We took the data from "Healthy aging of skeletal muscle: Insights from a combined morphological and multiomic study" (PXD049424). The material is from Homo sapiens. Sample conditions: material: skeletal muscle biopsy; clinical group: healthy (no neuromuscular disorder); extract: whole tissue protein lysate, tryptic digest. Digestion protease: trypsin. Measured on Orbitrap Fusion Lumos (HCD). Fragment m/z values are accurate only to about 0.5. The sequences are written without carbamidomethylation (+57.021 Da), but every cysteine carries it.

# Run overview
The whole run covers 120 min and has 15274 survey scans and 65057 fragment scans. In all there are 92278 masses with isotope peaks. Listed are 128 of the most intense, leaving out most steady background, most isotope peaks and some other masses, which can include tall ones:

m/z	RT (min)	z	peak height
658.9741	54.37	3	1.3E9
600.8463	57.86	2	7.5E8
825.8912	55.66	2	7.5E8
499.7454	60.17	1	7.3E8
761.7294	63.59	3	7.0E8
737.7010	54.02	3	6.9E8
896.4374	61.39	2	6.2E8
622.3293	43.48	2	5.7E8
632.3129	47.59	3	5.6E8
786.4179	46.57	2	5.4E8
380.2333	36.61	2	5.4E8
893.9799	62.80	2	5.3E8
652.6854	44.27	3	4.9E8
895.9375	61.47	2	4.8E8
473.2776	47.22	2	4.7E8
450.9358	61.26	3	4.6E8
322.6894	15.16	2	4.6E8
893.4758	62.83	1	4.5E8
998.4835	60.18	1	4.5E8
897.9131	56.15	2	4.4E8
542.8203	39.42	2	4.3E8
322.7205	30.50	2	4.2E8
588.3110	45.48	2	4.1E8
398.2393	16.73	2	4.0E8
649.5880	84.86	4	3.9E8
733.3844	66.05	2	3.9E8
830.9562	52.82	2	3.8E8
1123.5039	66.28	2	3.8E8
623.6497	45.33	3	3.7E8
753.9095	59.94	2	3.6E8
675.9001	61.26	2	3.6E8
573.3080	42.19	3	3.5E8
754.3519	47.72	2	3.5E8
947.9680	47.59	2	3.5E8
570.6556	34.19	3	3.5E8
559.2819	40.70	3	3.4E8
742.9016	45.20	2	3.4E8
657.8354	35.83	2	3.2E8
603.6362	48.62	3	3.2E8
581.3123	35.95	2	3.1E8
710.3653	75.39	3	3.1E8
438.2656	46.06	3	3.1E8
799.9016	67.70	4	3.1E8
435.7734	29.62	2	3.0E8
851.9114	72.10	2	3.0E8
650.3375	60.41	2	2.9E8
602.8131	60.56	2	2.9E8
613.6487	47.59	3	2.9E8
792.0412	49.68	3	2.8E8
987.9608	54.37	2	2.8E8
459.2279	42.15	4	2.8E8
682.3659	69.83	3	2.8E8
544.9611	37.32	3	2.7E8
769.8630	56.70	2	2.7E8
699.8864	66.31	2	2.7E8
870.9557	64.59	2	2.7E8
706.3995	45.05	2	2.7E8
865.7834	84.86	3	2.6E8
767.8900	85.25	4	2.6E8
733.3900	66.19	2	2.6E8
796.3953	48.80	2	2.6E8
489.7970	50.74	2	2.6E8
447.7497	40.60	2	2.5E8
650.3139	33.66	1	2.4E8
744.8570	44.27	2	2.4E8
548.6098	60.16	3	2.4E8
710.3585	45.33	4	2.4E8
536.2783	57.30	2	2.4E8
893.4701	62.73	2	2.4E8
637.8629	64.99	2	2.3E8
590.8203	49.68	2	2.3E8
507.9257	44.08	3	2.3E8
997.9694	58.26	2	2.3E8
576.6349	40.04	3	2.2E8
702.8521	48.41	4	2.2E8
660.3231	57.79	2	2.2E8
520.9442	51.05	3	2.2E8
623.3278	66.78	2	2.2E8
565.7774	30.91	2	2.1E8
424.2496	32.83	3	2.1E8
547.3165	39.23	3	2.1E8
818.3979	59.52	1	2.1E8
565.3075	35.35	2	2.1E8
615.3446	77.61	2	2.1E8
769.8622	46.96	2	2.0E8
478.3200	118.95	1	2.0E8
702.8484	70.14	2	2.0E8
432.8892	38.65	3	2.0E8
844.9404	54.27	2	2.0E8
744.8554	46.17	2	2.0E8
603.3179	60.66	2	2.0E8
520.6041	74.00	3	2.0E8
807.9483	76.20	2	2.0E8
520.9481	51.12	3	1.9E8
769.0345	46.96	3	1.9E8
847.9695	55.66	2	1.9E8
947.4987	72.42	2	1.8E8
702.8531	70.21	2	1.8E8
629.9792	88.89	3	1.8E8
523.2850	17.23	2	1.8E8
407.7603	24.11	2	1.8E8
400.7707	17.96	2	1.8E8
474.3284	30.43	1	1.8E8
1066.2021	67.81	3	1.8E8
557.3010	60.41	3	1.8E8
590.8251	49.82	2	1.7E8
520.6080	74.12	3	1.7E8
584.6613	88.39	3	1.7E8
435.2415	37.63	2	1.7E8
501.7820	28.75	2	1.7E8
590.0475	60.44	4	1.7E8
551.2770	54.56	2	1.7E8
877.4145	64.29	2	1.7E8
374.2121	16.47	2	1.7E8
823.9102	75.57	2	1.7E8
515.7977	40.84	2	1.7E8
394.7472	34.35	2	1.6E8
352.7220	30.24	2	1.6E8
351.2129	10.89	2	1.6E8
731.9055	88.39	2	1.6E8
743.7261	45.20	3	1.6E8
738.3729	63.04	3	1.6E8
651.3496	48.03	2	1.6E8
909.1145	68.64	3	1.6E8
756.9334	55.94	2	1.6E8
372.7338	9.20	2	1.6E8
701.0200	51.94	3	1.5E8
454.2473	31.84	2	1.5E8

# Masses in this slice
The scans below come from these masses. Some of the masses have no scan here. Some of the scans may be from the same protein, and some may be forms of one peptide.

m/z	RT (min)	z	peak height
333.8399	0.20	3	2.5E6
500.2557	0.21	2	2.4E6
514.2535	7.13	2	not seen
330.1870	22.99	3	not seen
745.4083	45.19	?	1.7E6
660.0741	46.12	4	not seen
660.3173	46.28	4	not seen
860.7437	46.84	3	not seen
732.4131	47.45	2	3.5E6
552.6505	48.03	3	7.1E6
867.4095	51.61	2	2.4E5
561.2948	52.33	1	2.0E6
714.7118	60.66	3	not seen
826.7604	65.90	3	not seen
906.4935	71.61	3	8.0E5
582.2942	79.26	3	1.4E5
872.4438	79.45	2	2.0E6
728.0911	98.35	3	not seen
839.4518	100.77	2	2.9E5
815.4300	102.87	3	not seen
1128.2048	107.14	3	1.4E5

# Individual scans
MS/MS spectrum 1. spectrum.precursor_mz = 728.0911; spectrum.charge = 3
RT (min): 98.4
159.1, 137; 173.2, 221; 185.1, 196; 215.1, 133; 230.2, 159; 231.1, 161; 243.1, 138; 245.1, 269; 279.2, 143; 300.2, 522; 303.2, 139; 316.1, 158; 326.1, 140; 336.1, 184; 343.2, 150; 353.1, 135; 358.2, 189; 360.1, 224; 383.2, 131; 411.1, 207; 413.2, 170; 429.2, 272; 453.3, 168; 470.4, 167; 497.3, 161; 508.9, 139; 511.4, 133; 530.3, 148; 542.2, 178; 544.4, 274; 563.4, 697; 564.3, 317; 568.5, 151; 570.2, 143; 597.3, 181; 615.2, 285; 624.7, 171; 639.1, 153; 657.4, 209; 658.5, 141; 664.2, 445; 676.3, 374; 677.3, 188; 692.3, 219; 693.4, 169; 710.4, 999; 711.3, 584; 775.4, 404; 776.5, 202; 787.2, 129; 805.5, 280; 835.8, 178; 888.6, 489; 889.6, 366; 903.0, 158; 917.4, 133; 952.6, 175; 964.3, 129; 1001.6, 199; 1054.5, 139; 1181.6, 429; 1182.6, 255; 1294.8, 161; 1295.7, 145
Peak identities: {"y3 +VGK": 303.2, "y6 +LPY": 676.3, "y7 +V": 775.4, "y8 +L": 888.6, "y9 +I": 1001.6, "b2 +KT": 230.2, "b6": 692.3, "b7 +I": 805.5, "b8 +F": 952.6, "b10 +TQ": 1181.6, "b11 +I": 1294.8, "b11-H2O^2+": 639.1, "y5 or b5": 563.4, "y6 isotope": 677.3, "y7 isotope": 776.5, "b10 isotope": 1182.6, "b11 isotope": 1295.7}
Potential peptides:
1. KTYIGEIFTQILVLPYVGK 99%
Source protein: Serpin B6 (SERPINB6, P35237)

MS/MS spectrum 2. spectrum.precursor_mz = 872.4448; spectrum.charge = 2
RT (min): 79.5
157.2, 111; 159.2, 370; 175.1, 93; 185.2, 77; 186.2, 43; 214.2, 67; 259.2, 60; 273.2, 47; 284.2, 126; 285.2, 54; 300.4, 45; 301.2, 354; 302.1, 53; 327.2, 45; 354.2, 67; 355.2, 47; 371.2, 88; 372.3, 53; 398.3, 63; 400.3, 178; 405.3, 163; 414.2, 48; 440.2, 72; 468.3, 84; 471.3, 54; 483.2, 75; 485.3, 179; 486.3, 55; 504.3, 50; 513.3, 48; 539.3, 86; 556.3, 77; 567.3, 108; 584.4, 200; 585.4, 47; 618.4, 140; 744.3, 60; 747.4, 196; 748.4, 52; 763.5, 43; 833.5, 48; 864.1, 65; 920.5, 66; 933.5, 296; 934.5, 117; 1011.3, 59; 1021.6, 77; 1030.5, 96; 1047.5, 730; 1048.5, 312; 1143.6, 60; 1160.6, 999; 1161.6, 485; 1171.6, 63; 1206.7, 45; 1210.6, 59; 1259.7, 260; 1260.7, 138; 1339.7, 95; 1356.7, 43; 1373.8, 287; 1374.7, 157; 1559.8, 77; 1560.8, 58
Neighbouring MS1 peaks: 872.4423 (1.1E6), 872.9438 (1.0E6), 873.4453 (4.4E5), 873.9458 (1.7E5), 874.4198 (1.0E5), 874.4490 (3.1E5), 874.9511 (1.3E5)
Peak identities: {"y1 +R": 175.1, "y3 +TE": 405.3, "y4 +V": 504.3, "y5 +N": 618.4, "y6 +E": 747.4, "y7 +W": 933.5, "y8 +N": 1047.5, "y9 +I": 1160.6, "y10 +V": 1259.7, "y11 +N": 1373.8, "y12 +W": 1559.8, "b2 +AI": 185.2, "b3 +W": 371.2, "b4 +N": 485.3, "b5 +V": 584.4, "b11": 1339.7, "y8-NH3": 1030.5, "y9-NH3": 1143.6, "y11-NH3": 1356.7, "b3-NH3": 354.2, "b4-NH3": 468.3, "b5-NH3": 567.3, "a5": 556.3, "a2 or y1-H2O": 157.2, "imm. W": 159.2, "b5 isotope": 585.4, "y6 isotope": 748.4, "y7 isotope": 934.5, "y8 isotope": 1048.5, "y9 isotope": 1161.6, "y10 isotope": 1260.7, "y11 isotope": 1374.7, "y12 isotope": 1560.8}
Potential peptides:
1. AIWNVINWENVTER 99%
Source protein: Superoxide dismutase [Mn], mitochondrial (SOD2, P04179)

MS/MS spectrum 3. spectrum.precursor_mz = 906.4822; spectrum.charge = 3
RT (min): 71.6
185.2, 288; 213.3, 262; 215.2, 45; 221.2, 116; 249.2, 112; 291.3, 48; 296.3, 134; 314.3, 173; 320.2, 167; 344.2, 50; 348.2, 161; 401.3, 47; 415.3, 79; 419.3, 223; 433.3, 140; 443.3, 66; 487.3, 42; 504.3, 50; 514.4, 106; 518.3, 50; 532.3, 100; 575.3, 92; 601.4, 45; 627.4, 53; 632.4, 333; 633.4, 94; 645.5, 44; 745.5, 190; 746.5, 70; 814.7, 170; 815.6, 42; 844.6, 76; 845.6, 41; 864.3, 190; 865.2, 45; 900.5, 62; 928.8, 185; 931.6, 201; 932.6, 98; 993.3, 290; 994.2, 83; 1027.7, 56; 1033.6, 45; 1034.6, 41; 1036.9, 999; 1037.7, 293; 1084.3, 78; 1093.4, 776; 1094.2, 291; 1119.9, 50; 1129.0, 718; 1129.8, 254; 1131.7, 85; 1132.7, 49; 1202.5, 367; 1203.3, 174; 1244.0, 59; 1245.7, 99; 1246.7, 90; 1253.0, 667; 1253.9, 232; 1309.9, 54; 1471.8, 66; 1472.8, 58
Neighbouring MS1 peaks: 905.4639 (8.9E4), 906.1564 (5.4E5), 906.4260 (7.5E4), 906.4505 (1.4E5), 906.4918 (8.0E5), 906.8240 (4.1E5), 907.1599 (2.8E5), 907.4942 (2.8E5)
Peak identities: {"y3 +GSK": 291.3, "y4 +G": 348.2, "y5 +A": 419.3, "y6 +V": 518.3, "y7 +G": 575.3, "y8 +G": 632.4, "y9 +I": 745.5, "y11 +SV": 931.6, "y13 +TV": 1131.7, "y21^2+": 1036.9, "y22^2+ +L": 1093.4, "y23^2+ +A": 1129.0, "y24^2+ +F": 1202.5, "y25^2+ +T": 1253.0, "y26^2+ +L": 1309.9, "b2 +VL": 213.3, "b3 +T": 314.3, "b5 +FA": 532.3, "b6 +L": 645.5, "b11": 1245.7, "b13 +PQ[Deamidated]": 1471.8, "y5-H2O": 401.3, "b3-H2O": 296.3, "b4-H2O": 443.3, "b5-H2O": 514.4, "b6-H2O": 627.4, "a2": 185.2, "a4": 433.3, "b17-H2O^2+ or y19^2+": 928.8, "y8 isotope": 633.4, "y9 isotope": 746.5, "y11 isotope": 932.6, "y13 isotope": 1132.7}
Potential peptides:
1. VLTFALSEEVRPQ[Deamidated]DTVSVIGGVAGGSK 90%
Source protein: Puromycin-sensitive aminopeptidase (NPEPPS, P55786)

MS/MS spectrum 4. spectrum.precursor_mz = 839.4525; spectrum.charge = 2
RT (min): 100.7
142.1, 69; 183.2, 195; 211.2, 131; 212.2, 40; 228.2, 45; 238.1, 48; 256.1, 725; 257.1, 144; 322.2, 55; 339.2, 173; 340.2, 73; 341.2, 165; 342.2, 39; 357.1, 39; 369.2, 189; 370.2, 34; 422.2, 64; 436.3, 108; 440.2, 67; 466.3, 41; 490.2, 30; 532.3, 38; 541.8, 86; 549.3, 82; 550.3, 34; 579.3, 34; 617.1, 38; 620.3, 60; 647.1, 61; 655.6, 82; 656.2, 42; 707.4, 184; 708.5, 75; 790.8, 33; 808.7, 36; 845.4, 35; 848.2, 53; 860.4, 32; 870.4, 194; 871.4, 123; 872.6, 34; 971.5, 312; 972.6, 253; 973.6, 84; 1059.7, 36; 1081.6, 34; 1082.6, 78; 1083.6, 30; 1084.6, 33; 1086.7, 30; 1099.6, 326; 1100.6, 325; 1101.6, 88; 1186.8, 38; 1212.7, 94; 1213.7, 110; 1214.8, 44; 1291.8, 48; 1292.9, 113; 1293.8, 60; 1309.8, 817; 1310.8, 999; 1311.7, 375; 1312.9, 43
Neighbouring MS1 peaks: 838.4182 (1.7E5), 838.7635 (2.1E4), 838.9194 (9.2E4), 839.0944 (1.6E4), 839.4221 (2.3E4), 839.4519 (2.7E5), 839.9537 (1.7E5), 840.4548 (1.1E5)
Peak identities: {"y2 +FR": 322.2, "y3 +N": 436.3, "y4 +L": 549.3, "y5 +A": 620.3, "y7 +YS": 870.4, "y8 +T": 971.5, "y9 +Q": 1099.6, "y10 +I": 1212.7, "y11 +P": 1309.8, "y11^2+": 655.6, "b1 +[Formyl]-I": 142.1, "b2 +N": 256.1, "b3 +L": 369.2, "b4 +P": 466.3, "b5 +I": 579.3, "y4-NH3": 532.3, "y9-H2O": 1081.6, "y9-NH3": 1082.6, "y11-H2O": 1291.8, "b2-H2O": 238.1, "a2": 228.2, "a3": 341.2, "y6 or b6": 707.4, "b3 isotope": 370.2, "y7 isotope": 871.4, "y9-NH3 isotope": 1083.6}
Potential peptides:
1. [Formyl]-INLPIQTYSALNFR 90%
Source protein: Desmin (DES, P17661)

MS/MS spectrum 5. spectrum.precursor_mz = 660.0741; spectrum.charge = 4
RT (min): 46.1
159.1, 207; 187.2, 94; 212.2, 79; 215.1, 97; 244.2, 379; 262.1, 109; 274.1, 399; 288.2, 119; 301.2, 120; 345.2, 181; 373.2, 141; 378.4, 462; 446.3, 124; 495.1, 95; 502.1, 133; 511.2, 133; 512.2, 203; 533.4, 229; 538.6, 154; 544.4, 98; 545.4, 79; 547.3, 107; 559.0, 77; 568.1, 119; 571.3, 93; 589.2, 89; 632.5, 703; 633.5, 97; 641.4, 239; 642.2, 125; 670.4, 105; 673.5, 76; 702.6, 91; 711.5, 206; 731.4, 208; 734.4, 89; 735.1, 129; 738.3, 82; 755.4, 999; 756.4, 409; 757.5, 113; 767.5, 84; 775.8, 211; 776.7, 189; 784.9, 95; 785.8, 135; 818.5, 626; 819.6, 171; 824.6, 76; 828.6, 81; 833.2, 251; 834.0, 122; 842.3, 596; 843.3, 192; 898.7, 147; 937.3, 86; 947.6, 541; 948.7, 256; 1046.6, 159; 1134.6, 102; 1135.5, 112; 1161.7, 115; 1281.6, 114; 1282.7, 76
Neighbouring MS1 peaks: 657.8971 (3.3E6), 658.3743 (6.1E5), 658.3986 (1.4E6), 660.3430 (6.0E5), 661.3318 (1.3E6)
Peak identities: {"y2 +PK": 244.2, "y3 +E": 373.2, "y3^2+": 187.2, "y6 +GGG": 544.4, "y8 +PN": 755.4, "y8^2+": 378.4, "y9 +S": 842.3, "b2 +FN": 262.1, "b10^2+": 511.2, "b11 +I": 1134.6, "b11^2+": 568.1, "b12 +F": 1281.6, "b12^2+": 641.4, "b13^2+ +W": 734.4, "b14^2+ +T": 784.9, "b16^2+ +NL": 898.7, "y8-NH3": 738.3, "y9-H2O": 824.6, "b3-H2O": 301.2, "b11-H2O^2+": 559.0, "b12-H2O^2+": 632.5, "imm. W": 159.1, "y8 isotope": 756.4, "y9 isotope": 843.3, "b12 isotope": 1282.7}
Potential peptides:
1. FNGGGHINHSIFWTNLSPNGGGEPK 90%
Source protein: Superoxide dismutase [Mn], mitochondrial (SOD2, P04179)

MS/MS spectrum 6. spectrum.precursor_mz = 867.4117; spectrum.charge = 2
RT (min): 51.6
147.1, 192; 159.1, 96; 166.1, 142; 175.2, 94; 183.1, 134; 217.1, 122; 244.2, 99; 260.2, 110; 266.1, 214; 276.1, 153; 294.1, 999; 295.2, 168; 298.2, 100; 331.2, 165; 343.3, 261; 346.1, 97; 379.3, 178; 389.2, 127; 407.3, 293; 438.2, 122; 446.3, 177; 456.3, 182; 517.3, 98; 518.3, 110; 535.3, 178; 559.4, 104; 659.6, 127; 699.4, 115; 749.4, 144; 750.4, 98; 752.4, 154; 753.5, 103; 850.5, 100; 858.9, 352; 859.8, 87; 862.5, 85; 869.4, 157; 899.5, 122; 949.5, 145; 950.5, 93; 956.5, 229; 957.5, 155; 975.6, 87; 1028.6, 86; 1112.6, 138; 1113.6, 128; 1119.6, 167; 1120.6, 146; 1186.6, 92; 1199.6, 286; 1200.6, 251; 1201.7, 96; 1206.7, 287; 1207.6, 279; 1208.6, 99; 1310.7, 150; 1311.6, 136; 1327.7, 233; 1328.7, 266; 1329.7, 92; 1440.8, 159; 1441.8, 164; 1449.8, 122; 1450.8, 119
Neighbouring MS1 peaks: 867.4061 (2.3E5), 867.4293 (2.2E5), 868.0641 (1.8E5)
Peak identities: {"y1 +K": 147.1, "y2 +L": 260.2, "y3 +A": 331.2, "y4 +D": 446.3, "y5 +I": 559.4, "y8 +TCE": 949.5, "y9 +Y": 1112.6, "y10 +S": 1199.6, "y11 +Q": 1327.7, "y12 +I": 1440.8, "b1 +[Formyl]-H": 166.1, "b2 +Q": 294.1, "b3 +I": 407.3, "b4 +Q": 535.3, "y11-NH3": 1310.7, "b2-H2O": 276.1, "b3-H2O": 389.2, "b4-H2O": 517.3, "b4-NH3": 518.3, "b7-NH3": 869.4, "b8-H2O": 1028.6, "a2": 266.1, "a3": 379.3, "y8 isotope": 950.5, "y10 isotope": 1200.6, "y11-NH3 isotope": 1311.6, "y12 isotope": 1441.8}
Potential peptides:
1. [Formyl]-HQIQSYTCEIDALK 90%
Source protein: Desmin (DES, P17661)

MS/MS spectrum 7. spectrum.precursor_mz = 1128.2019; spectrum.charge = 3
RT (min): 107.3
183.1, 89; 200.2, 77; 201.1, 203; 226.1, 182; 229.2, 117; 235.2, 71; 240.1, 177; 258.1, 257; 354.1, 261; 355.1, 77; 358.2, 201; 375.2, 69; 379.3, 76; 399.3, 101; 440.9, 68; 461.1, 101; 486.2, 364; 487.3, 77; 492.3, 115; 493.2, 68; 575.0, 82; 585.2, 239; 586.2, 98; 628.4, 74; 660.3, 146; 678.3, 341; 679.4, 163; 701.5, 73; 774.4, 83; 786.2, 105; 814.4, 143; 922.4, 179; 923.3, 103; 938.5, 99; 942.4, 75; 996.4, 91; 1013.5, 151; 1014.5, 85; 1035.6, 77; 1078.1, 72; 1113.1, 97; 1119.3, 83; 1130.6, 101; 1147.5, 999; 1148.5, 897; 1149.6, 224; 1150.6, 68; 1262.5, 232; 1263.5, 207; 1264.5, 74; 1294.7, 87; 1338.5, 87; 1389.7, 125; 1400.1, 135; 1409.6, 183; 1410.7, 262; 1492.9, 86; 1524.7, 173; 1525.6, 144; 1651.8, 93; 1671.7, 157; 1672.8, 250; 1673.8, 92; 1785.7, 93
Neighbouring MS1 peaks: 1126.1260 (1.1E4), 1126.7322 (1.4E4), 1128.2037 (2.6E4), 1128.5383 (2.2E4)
Peak identities: {"y3 +GFR": 379.3, "y4 +L": 492.3, "y6 +GE": 678.3, "y8 +ED": 922.4, "y10 +PQ[Deamidated]": 1148.5, "y10^2+": 575.0, "y11 +D": 1263.5, "y12 +F": 1410.7, "y13 +D": 1525.6, "y14 +F": 1672.8, "y15 +L": 1785.7, "y24^2+": 1400.1, "b2 +DI": 229.2, "b3 +E": 358.2, "b4 +Q": 486.2, "b5 +V": 585.2, "b8 +PQQ": 938.5, "b9 +P": 1035.6, "y6-H2O": 660.3, "y10-H2O": 1130.6, "a2": 201.1, "b4 isotope": 487.3, "b5 isotope": 586.2, "y6 isotope": 679.4, "y8 isotope": 923.3, "y10 isotope": 1149.6, "y11 isotope": 1264.5, "y14 isotope": 1673.8}
Potential peptides:
1. DIEQVPQQPTYVQALFDFDPQ[Deamidated]EDGELGFR 70%
2. DIEQVPQQPTYVQ[Deamidated]ALFDFDPQEDGELGFR 10%
3. DIEQVPQQPTYVQALFDFDPQEDGELGFR selected as M+1 10%
Source protein: Growth factor receptor-bound protein 2 (GRB2, P62993)

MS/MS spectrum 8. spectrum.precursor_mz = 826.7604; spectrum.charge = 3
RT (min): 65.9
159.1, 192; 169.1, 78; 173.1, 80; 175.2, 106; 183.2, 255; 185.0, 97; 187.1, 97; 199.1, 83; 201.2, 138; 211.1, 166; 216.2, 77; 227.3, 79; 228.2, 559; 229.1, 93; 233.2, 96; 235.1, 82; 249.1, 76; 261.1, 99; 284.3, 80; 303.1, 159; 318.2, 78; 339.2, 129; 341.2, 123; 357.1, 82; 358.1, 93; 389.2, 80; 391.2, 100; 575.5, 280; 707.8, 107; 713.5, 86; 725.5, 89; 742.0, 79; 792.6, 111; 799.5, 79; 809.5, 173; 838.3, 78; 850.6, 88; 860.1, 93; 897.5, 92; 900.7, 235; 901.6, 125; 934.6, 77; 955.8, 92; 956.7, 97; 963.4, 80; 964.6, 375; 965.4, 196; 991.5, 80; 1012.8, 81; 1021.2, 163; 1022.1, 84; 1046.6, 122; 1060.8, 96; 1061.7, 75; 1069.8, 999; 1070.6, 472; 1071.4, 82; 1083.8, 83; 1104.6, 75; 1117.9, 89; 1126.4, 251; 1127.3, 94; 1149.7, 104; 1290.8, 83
Peak identities: {"y1 +R": 175.2, "y2 +Q": 303.1, "y9": 1149.7, "y9^2+": 575.5, "y15^2+": 900.7, "y16^2+ +Q": 964.6, "y17^2+ +I": 1021.2, "y18^2+ +P": 1069.8, "y19^2+ +L": 1126.4, "b2 +IN": 228.2, "b3 +L": 341.2, "b2-NH3": 211.1}
Potential peptides:
1. INLPIQTYSALN[Deamidated]FRETSPEQR 80%
Source protein: Desmin (DES, P17661), if the peptide is right

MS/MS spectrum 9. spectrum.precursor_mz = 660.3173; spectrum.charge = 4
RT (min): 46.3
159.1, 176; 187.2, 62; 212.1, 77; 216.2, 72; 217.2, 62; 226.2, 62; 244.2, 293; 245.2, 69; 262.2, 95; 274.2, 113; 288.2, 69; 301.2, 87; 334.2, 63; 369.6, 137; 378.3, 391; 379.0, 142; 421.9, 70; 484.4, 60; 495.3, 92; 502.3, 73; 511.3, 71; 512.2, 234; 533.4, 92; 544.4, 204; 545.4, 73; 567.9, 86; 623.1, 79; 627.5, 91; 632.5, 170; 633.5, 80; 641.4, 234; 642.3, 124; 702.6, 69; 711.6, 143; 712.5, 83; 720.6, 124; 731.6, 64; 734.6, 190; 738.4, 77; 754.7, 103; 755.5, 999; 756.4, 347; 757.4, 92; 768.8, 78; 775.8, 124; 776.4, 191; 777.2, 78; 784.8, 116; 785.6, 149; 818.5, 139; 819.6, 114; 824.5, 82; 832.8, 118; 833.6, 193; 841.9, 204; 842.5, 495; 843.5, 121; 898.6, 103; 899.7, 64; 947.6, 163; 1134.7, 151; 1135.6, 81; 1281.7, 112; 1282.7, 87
Peak identities: {"y3^2+ +EPK": 187.2, "y6 +GGG": 544.4, "y8 +PN[Deamidated]": 756.4, "y8^2+": 379.0, "y9 +S": 843.5, "y21^3+": 755.5, "b2 +FN": 262.2, "b10^2+": 511.3, "b11 +I": 1134.7, "b11^2+": 567.9, "b12 +F": 1281.7, "b13^2+ +W": 734.6, "b14^2+ +T": 784.8, "b15^2+ +N": 841.9, "b16^2+ +L": 898.6, "y2-H2O": 226.2, "y8-H2O": 738.4, "b3-H2O": 301.2, "b12-H2O^2+": 632.5, "y2 or b2-H2O": 244.2, "b12^2+ or y7-H2O": 641.4, "imm. W": 159.1, "y6 isotope": 545.4, "y8 isotope": 757.4, "b11 isotope": 1135.6, "b12 isotope": 1282.7}
Potential peptides:
1. FNGGGHINHSIFWTNLSPN[Deamidated]GGGEPK 40%
2. FNGGGHINHSIFWTNLSPNGGGEPK selected as M+1 35%
3. FNGGGHINHSIFWTN[Deamidated]LSPNGGGEPK 15%
Source protein: Superoxide dismutase [Mn], mitochondrial (SOD2, P04179)

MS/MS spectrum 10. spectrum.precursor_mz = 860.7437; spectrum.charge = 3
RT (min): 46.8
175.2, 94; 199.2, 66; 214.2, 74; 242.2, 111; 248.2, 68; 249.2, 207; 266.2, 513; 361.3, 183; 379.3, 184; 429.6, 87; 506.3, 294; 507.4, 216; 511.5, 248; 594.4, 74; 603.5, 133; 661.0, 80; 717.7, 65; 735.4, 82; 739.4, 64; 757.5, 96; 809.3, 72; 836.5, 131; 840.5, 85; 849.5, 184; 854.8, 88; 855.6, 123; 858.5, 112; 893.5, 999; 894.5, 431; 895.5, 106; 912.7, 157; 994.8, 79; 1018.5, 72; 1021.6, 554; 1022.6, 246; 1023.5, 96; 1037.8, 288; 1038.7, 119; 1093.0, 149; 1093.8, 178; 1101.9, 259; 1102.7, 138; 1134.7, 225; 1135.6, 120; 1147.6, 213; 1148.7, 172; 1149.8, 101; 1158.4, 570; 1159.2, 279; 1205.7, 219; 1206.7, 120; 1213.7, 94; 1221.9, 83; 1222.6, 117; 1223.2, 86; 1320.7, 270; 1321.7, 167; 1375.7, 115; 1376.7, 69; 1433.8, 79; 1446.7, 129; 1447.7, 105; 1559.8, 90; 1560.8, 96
Peak identities: {"y1 +R": 175.2, "y4 +SLM": 506.3, "y6 +ND": 735.4, "y7 +T": 836.5, "y8 +G": 893.5, "y9 +K": 1021.6, "y9^2+": 511.5, "y10 +L": 1134.7, "y11 +A": 1205.7, "y11^2+": 603.5, "y12 +D": 1320.7, "y12^2+": 661.0, "y13 +I": 1433.8, "y13^2+": 717.7, "y16^2+ +TCE": 912.7, "y19^2+ +QSY": 1101.9, "y20^2+ +I": 1158.4, "b2 +HQ": 266.2, "b3 +I": 379.3, "b5 +QS": 594.4, "b6 +Y": 757.5, "b7 +T": 858.5, "b8 +C": 1018.5, "b9 +E": 1147.6, "b11 +ID": 1375.7, "b12 +A": 1446.7, "b13 +L": 1559.8, "b2-H2O": 248.2, "b2-NH3": 249.2, "b3-H2O": 361.3, "b6-H2O": 739.4, "b7-H2O": 840.5, "y18^2+ or b18^2+": 1037.8, "precursor-H2O^3+": 854.8, "y8 isotope": 894.5, "y9 isotope": 1022.6, "y10 isotope": 1135.6, "b9 isotope": 1148.7, "y11 isotope": 1206.7, "y12 isotope": 1321.7, "b11 isotope": 1376.7, "b12 isotope": 1447.7, "b13 isotope": 1560.8}
Potential peptides:
1. HQIQSYTCEIDALKGTNDSLMR 99%
Source protein: Desmin (DES, P17661)

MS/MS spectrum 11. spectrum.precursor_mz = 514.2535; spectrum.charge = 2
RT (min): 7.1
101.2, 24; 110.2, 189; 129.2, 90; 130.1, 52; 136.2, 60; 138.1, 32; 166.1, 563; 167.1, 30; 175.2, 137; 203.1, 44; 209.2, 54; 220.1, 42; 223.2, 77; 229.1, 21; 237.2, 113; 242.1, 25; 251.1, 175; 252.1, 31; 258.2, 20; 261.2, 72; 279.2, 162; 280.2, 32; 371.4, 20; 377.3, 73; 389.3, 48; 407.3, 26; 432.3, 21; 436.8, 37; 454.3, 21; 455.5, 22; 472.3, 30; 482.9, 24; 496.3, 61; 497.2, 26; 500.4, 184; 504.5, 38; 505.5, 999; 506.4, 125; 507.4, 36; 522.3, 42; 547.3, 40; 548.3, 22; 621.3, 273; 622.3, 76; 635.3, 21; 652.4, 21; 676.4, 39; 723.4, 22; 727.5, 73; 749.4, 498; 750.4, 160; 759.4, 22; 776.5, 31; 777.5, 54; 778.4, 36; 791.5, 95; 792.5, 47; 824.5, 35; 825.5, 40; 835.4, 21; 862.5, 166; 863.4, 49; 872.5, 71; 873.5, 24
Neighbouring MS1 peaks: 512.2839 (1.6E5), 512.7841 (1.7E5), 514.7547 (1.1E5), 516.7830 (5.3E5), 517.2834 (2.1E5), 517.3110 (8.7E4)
Peak identities: {"y1 +R": 175.2, "y3 +MA": 377.3, "y5 +DE": 621.3, "y6 +K": 749.4, "y7 +L": 862.5, "b1 +[Formyl]-H": 166.1, "b2 +L": 279.2, "b3 +K": 407.3, "b4 +D": 522.3, "y2-NH3": 229.1, "b2-H2O": 261.2, "b3-H2O": 389.3, "b7-H2O": 835.4, "a1": 138.1, "a2": 251.1, "precursor-H2O^2+": 505.5, "imm. H": 110.2, "y5 isotope": 622.3, "y6 isotope": 750.4, "y7 isotope": 863.4}
Potential peptides:
1. [Formyl]-HLKDEMAR 85%
Source protein: Desmin (DES, P17661)

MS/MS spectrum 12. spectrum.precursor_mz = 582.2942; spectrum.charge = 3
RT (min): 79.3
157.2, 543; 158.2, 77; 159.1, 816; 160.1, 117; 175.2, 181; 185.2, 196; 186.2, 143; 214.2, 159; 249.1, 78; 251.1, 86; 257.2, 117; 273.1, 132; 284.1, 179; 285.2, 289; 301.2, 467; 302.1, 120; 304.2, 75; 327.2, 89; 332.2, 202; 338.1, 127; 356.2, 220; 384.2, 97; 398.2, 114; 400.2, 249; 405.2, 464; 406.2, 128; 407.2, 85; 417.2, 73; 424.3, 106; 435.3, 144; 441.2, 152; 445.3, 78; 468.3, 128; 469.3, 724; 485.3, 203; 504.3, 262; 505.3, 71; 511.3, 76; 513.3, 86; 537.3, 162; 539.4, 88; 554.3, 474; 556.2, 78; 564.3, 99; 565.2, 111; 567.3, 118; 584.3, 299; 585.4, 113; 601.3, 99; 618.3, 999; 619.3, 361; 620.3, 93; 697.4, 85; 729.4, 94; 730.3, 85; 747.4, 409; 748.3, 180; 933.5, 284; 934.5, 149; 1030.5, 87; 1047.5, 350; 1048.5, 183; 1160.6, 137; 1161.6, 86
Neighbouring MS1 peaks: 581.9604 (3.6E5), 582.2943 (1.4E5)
Compared with scan 2, the neutral mass is about 0.99 Da heavier. Shared peaks include scan 2's b4, b5, y1, y3, y4, y5, y6 and y7.
Peak identities: {"y1 +R": 175.2, "y2 +E": 304.2, "y3 +T": 405.2, "y4 +V": 504.3, "y5 +N": 618.3, "y6 +E": 747.4, "y7 +W": 933.5, "b2 +AI": 185.2, "b4 +WN": 485.3, "b5 +V": 584.3, "b6 +I": 697.4, "b9^2+ +N[Deamidated]WE": 564.3, "y5-NH3": 601.3, "y6-H2O": 729.4, "y8-H2O": 1030.5, "b4-NH3": 468.3, "b5-NH3": 567.3, "a2 or y1-H2O": 157.2, "imm. W": 159.1, "y3 isotope": 406.2, "y4 isotope": 505.3, "b5 isotope": 585.4, "y5 isotope": 619.3, "y6 isotope": 748.3, "y7 isotope": 934.5}
Potential peptides:
1. AIWNVIN[Deamidated]WENVTER 75%
2. AIWNVINWENVTER selected as M+1 10%
Source protein: Superoxide dismutase [Mn], mitochondrial (SOD2, P04179)

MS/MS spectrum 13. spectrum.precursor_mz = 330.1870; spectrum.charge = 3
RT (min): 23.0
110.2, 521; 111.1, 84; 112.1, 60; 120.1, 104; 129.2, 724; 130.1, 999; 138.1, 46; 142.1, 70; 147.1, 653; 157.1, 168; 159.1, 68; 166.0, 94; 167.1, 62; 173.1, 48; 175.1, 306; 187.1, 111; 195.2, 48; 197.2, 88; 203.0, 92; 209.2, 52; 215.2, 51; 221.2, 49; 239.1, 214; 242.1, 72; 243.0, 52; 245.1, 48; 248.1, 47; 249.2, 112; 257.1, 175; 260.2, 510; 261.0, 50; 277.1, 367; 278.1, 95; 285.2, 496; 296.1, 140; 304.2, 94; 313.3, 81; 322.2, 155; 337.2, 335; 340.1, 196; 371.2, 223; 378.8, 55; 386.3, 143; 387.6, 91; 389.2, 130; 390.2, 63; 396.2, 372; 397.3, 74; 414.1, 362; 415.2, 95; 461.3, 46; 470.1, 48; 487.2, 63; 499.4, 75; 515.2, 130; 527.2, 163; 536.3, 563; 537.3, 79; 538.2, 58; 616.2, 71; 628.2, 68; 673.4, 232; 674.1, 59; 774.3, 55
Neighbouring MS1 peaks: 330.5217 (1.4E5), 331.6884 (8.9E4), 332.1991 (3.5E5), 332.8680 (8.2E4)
Peak identities: {"y1 +K": 147.1, "y2 +L": 260.2, "y3 +E": 389.2, "y3^2+": 195.2, "y4 +F": 536.3, "y5 +H": 673.4, "y5^2+": 337.2, "y6 +T": 774.3, "y6^2+": 387.6, "b2 +IT": 215.2, "y3-H2O": 371.2, "b2-H2O": 197.2, "a2": 187.1, "imm. H": 110.2, "imm. F": 120.1, "y4 isotope": 537.3}
Potential peptides:
1. ITTHFELK 90%
2. CVINELLK 5%

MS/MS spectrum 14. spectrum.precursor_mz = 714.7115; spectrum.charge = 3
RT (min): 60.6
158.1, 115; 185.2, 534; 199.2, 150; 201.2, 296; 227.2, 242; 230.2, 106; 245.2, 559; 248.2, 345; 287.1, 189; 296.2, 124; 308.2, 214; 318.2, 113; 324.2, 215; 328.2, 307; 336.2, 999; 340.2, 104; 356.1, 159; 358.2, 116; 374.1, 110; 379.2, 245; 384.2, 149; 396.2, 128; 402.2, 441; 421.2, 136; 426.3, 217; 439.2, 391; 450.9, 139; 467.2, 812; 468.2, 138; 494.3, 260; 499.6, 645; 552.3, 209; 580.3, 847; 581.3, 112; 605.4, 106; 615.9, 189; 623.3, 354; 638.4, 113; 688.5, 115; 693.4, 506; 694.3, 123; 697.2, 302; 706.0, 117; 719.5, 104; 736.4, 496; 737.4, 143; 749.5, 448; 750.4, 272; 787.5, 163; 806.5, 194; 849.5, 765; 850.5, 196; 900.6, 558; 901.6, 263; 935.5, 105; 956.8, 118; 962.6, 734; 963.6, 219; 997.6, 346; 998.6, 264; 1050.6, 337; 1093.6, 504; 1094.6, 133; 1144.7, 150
Peak identities: nothing assigned
Potential peptides: unidentified

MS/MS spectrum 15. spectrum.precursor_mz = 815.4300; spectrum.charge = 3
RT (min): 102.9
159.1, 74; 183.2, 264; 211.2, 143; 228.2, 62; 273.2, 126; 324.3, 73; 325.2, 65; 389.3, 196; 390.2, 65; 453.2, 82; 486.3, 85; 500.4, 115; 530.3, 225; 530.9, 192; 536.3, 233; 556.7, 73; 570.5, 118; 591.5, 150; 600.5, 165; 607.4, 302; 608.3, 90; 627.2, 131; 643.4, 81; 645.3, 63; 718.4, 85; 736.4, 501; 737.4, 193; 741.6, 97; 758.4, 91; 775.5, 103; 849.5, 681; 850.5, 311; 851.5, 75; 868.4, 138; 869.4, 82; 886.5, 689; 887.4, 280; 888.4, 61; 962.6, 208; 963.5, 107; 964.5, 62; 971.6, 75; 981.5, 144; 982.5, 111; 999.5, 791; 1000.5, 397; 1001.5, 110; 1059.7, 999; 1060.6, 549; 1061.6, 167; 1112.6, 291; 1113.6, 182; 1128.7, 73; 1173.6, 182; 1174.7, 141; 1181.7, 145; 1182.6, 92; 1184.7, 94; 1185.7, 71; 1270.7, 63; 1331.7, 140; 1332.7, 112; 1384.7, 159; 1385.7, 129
Peak identities: nothing assigned
Potential peptides: unassigned

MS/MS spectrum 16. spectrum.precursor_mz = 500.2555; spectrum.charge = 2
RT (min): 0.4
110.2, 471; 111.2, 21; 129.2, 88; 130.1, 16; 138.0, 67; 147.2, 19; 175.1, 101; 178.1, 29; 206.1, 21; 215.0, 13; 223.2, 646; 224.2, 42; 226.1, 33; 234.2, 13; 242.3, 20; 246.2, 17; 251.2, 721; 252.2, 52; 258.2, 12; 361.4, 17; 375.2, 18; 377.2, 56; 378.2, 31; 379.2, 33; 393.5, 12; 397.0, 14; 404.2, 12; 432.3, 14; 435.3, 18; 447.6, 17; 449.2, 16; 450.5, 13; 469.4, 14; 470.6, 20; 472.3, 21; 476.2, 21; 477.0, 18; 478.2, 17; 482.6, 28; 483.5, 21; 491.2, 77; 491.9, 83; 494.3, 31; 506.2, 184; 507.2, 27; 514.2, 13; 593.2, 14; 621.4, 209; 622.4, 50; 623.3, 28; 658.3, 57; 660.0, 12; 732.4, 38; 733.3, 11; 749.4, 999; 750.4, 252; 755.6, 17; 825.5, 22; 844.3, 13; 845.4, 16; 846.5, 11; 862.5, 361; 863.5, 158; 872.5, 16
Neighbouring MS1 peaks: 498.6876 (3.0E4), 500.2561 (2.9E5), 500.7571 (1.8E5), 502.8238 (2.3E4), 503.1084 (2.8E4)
Relative to scan 11, this peptide measures about 28.00 Da lighter. The peaks in common include scan 11's y1, y3, y5, y6 and y7. Moved by the same mass: scan 11's b2 to 251.2, b3 to 379.2, b4 to 494.3.
Peak identities: {"y1 +R": 175.1, "y3 +MA": 377.2, "y4 +E": 506.2, "y5 +D": 621.4, "y6 +K": 749.4, "y7 +L": 862.5, "b2 +HL": 251.2, "b3 +K": 379.2, "b4 +D": 494.3, "b5 +E": 623.3, "b7 +MA": 825.5, "y6-NH3": 732.4, "b4-H2O": 476.2, "a2": 223.2, "y4 isotope": 507.2, "y5 isotope": 622.4, "y6-NH3 isotope": 733.3, "y6 isotope": 750.4, "y7 isotope": 863.5}
Potential peptides:
1. HLKDEMAR 99%
Source protein: Desmin (DES, P17661)

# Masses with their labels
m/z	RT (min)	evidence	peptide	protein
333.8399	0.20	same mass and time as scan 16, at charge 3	HLKDEMAR	DES
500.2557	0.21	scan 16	HLKDEMAR	DES
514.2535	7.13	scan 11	[Formyl]-HLKDEMAR	DES
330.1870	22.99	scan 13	ITTHFELK	-
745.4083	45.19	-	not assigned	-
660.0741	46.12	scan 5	FNGGGHINHSIFWTNLSPNGGGEPK	SOD2
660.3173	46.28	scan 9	FNGGGHINHSIFWTNLSPN[Deamidated]GGGEPK (modification uncertain)	SOD2
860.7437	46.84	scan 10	HQIQSYTCEIDALKGTNDSLMR	DES
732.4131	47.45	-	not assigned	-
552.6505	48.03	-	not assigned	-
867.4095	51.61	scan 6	[Formyl]-HQIQSYTCEIDALK	DES
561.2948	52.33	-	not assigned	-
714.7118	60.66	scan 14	not assigned	-
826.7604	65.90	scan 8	INLPIQTYSALN[Deamidated]FRETSPEQR (uncertain)	DES, if the peptide is right
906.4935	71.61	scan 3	VLTFALSEEVRPQ[Deamidated]DTVSVIGGVAGGSK	NPEPPS
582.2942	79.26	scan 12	AIWNVIN[Deamidated]WENVTER (uncertain)	SOD2
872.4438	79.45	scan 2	AIWNVINWENVTER	SOD2
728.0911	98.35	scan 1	KTYIGEIFTQILVLPYVGK	SERPINB6
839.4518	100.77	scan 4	[Formyl]-INLPIQTYSALNFR	DES
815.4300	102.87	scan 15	not assigned	-
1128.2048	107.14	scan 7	DIEQVPQQPTYVQALFDFDPQ[Deamidated]EDGELGFR (modification uncertain)	GRB2

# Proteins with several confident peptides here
- Scans 2, 5, 9 and 12: 2 peptides of Superoxide dismutase [Mn], mitochondrial (SOD2, P04179). These scans cover residues 90-114 and 203-216 of its 222 residues.
- Scans 4, 6, 10, 11 and 16: 4 peptides of Desmin (DES, P17661). These scans cover residues 326-347, 376-383 and 416-429 of its 470 residues. Scan 8 may belong here too.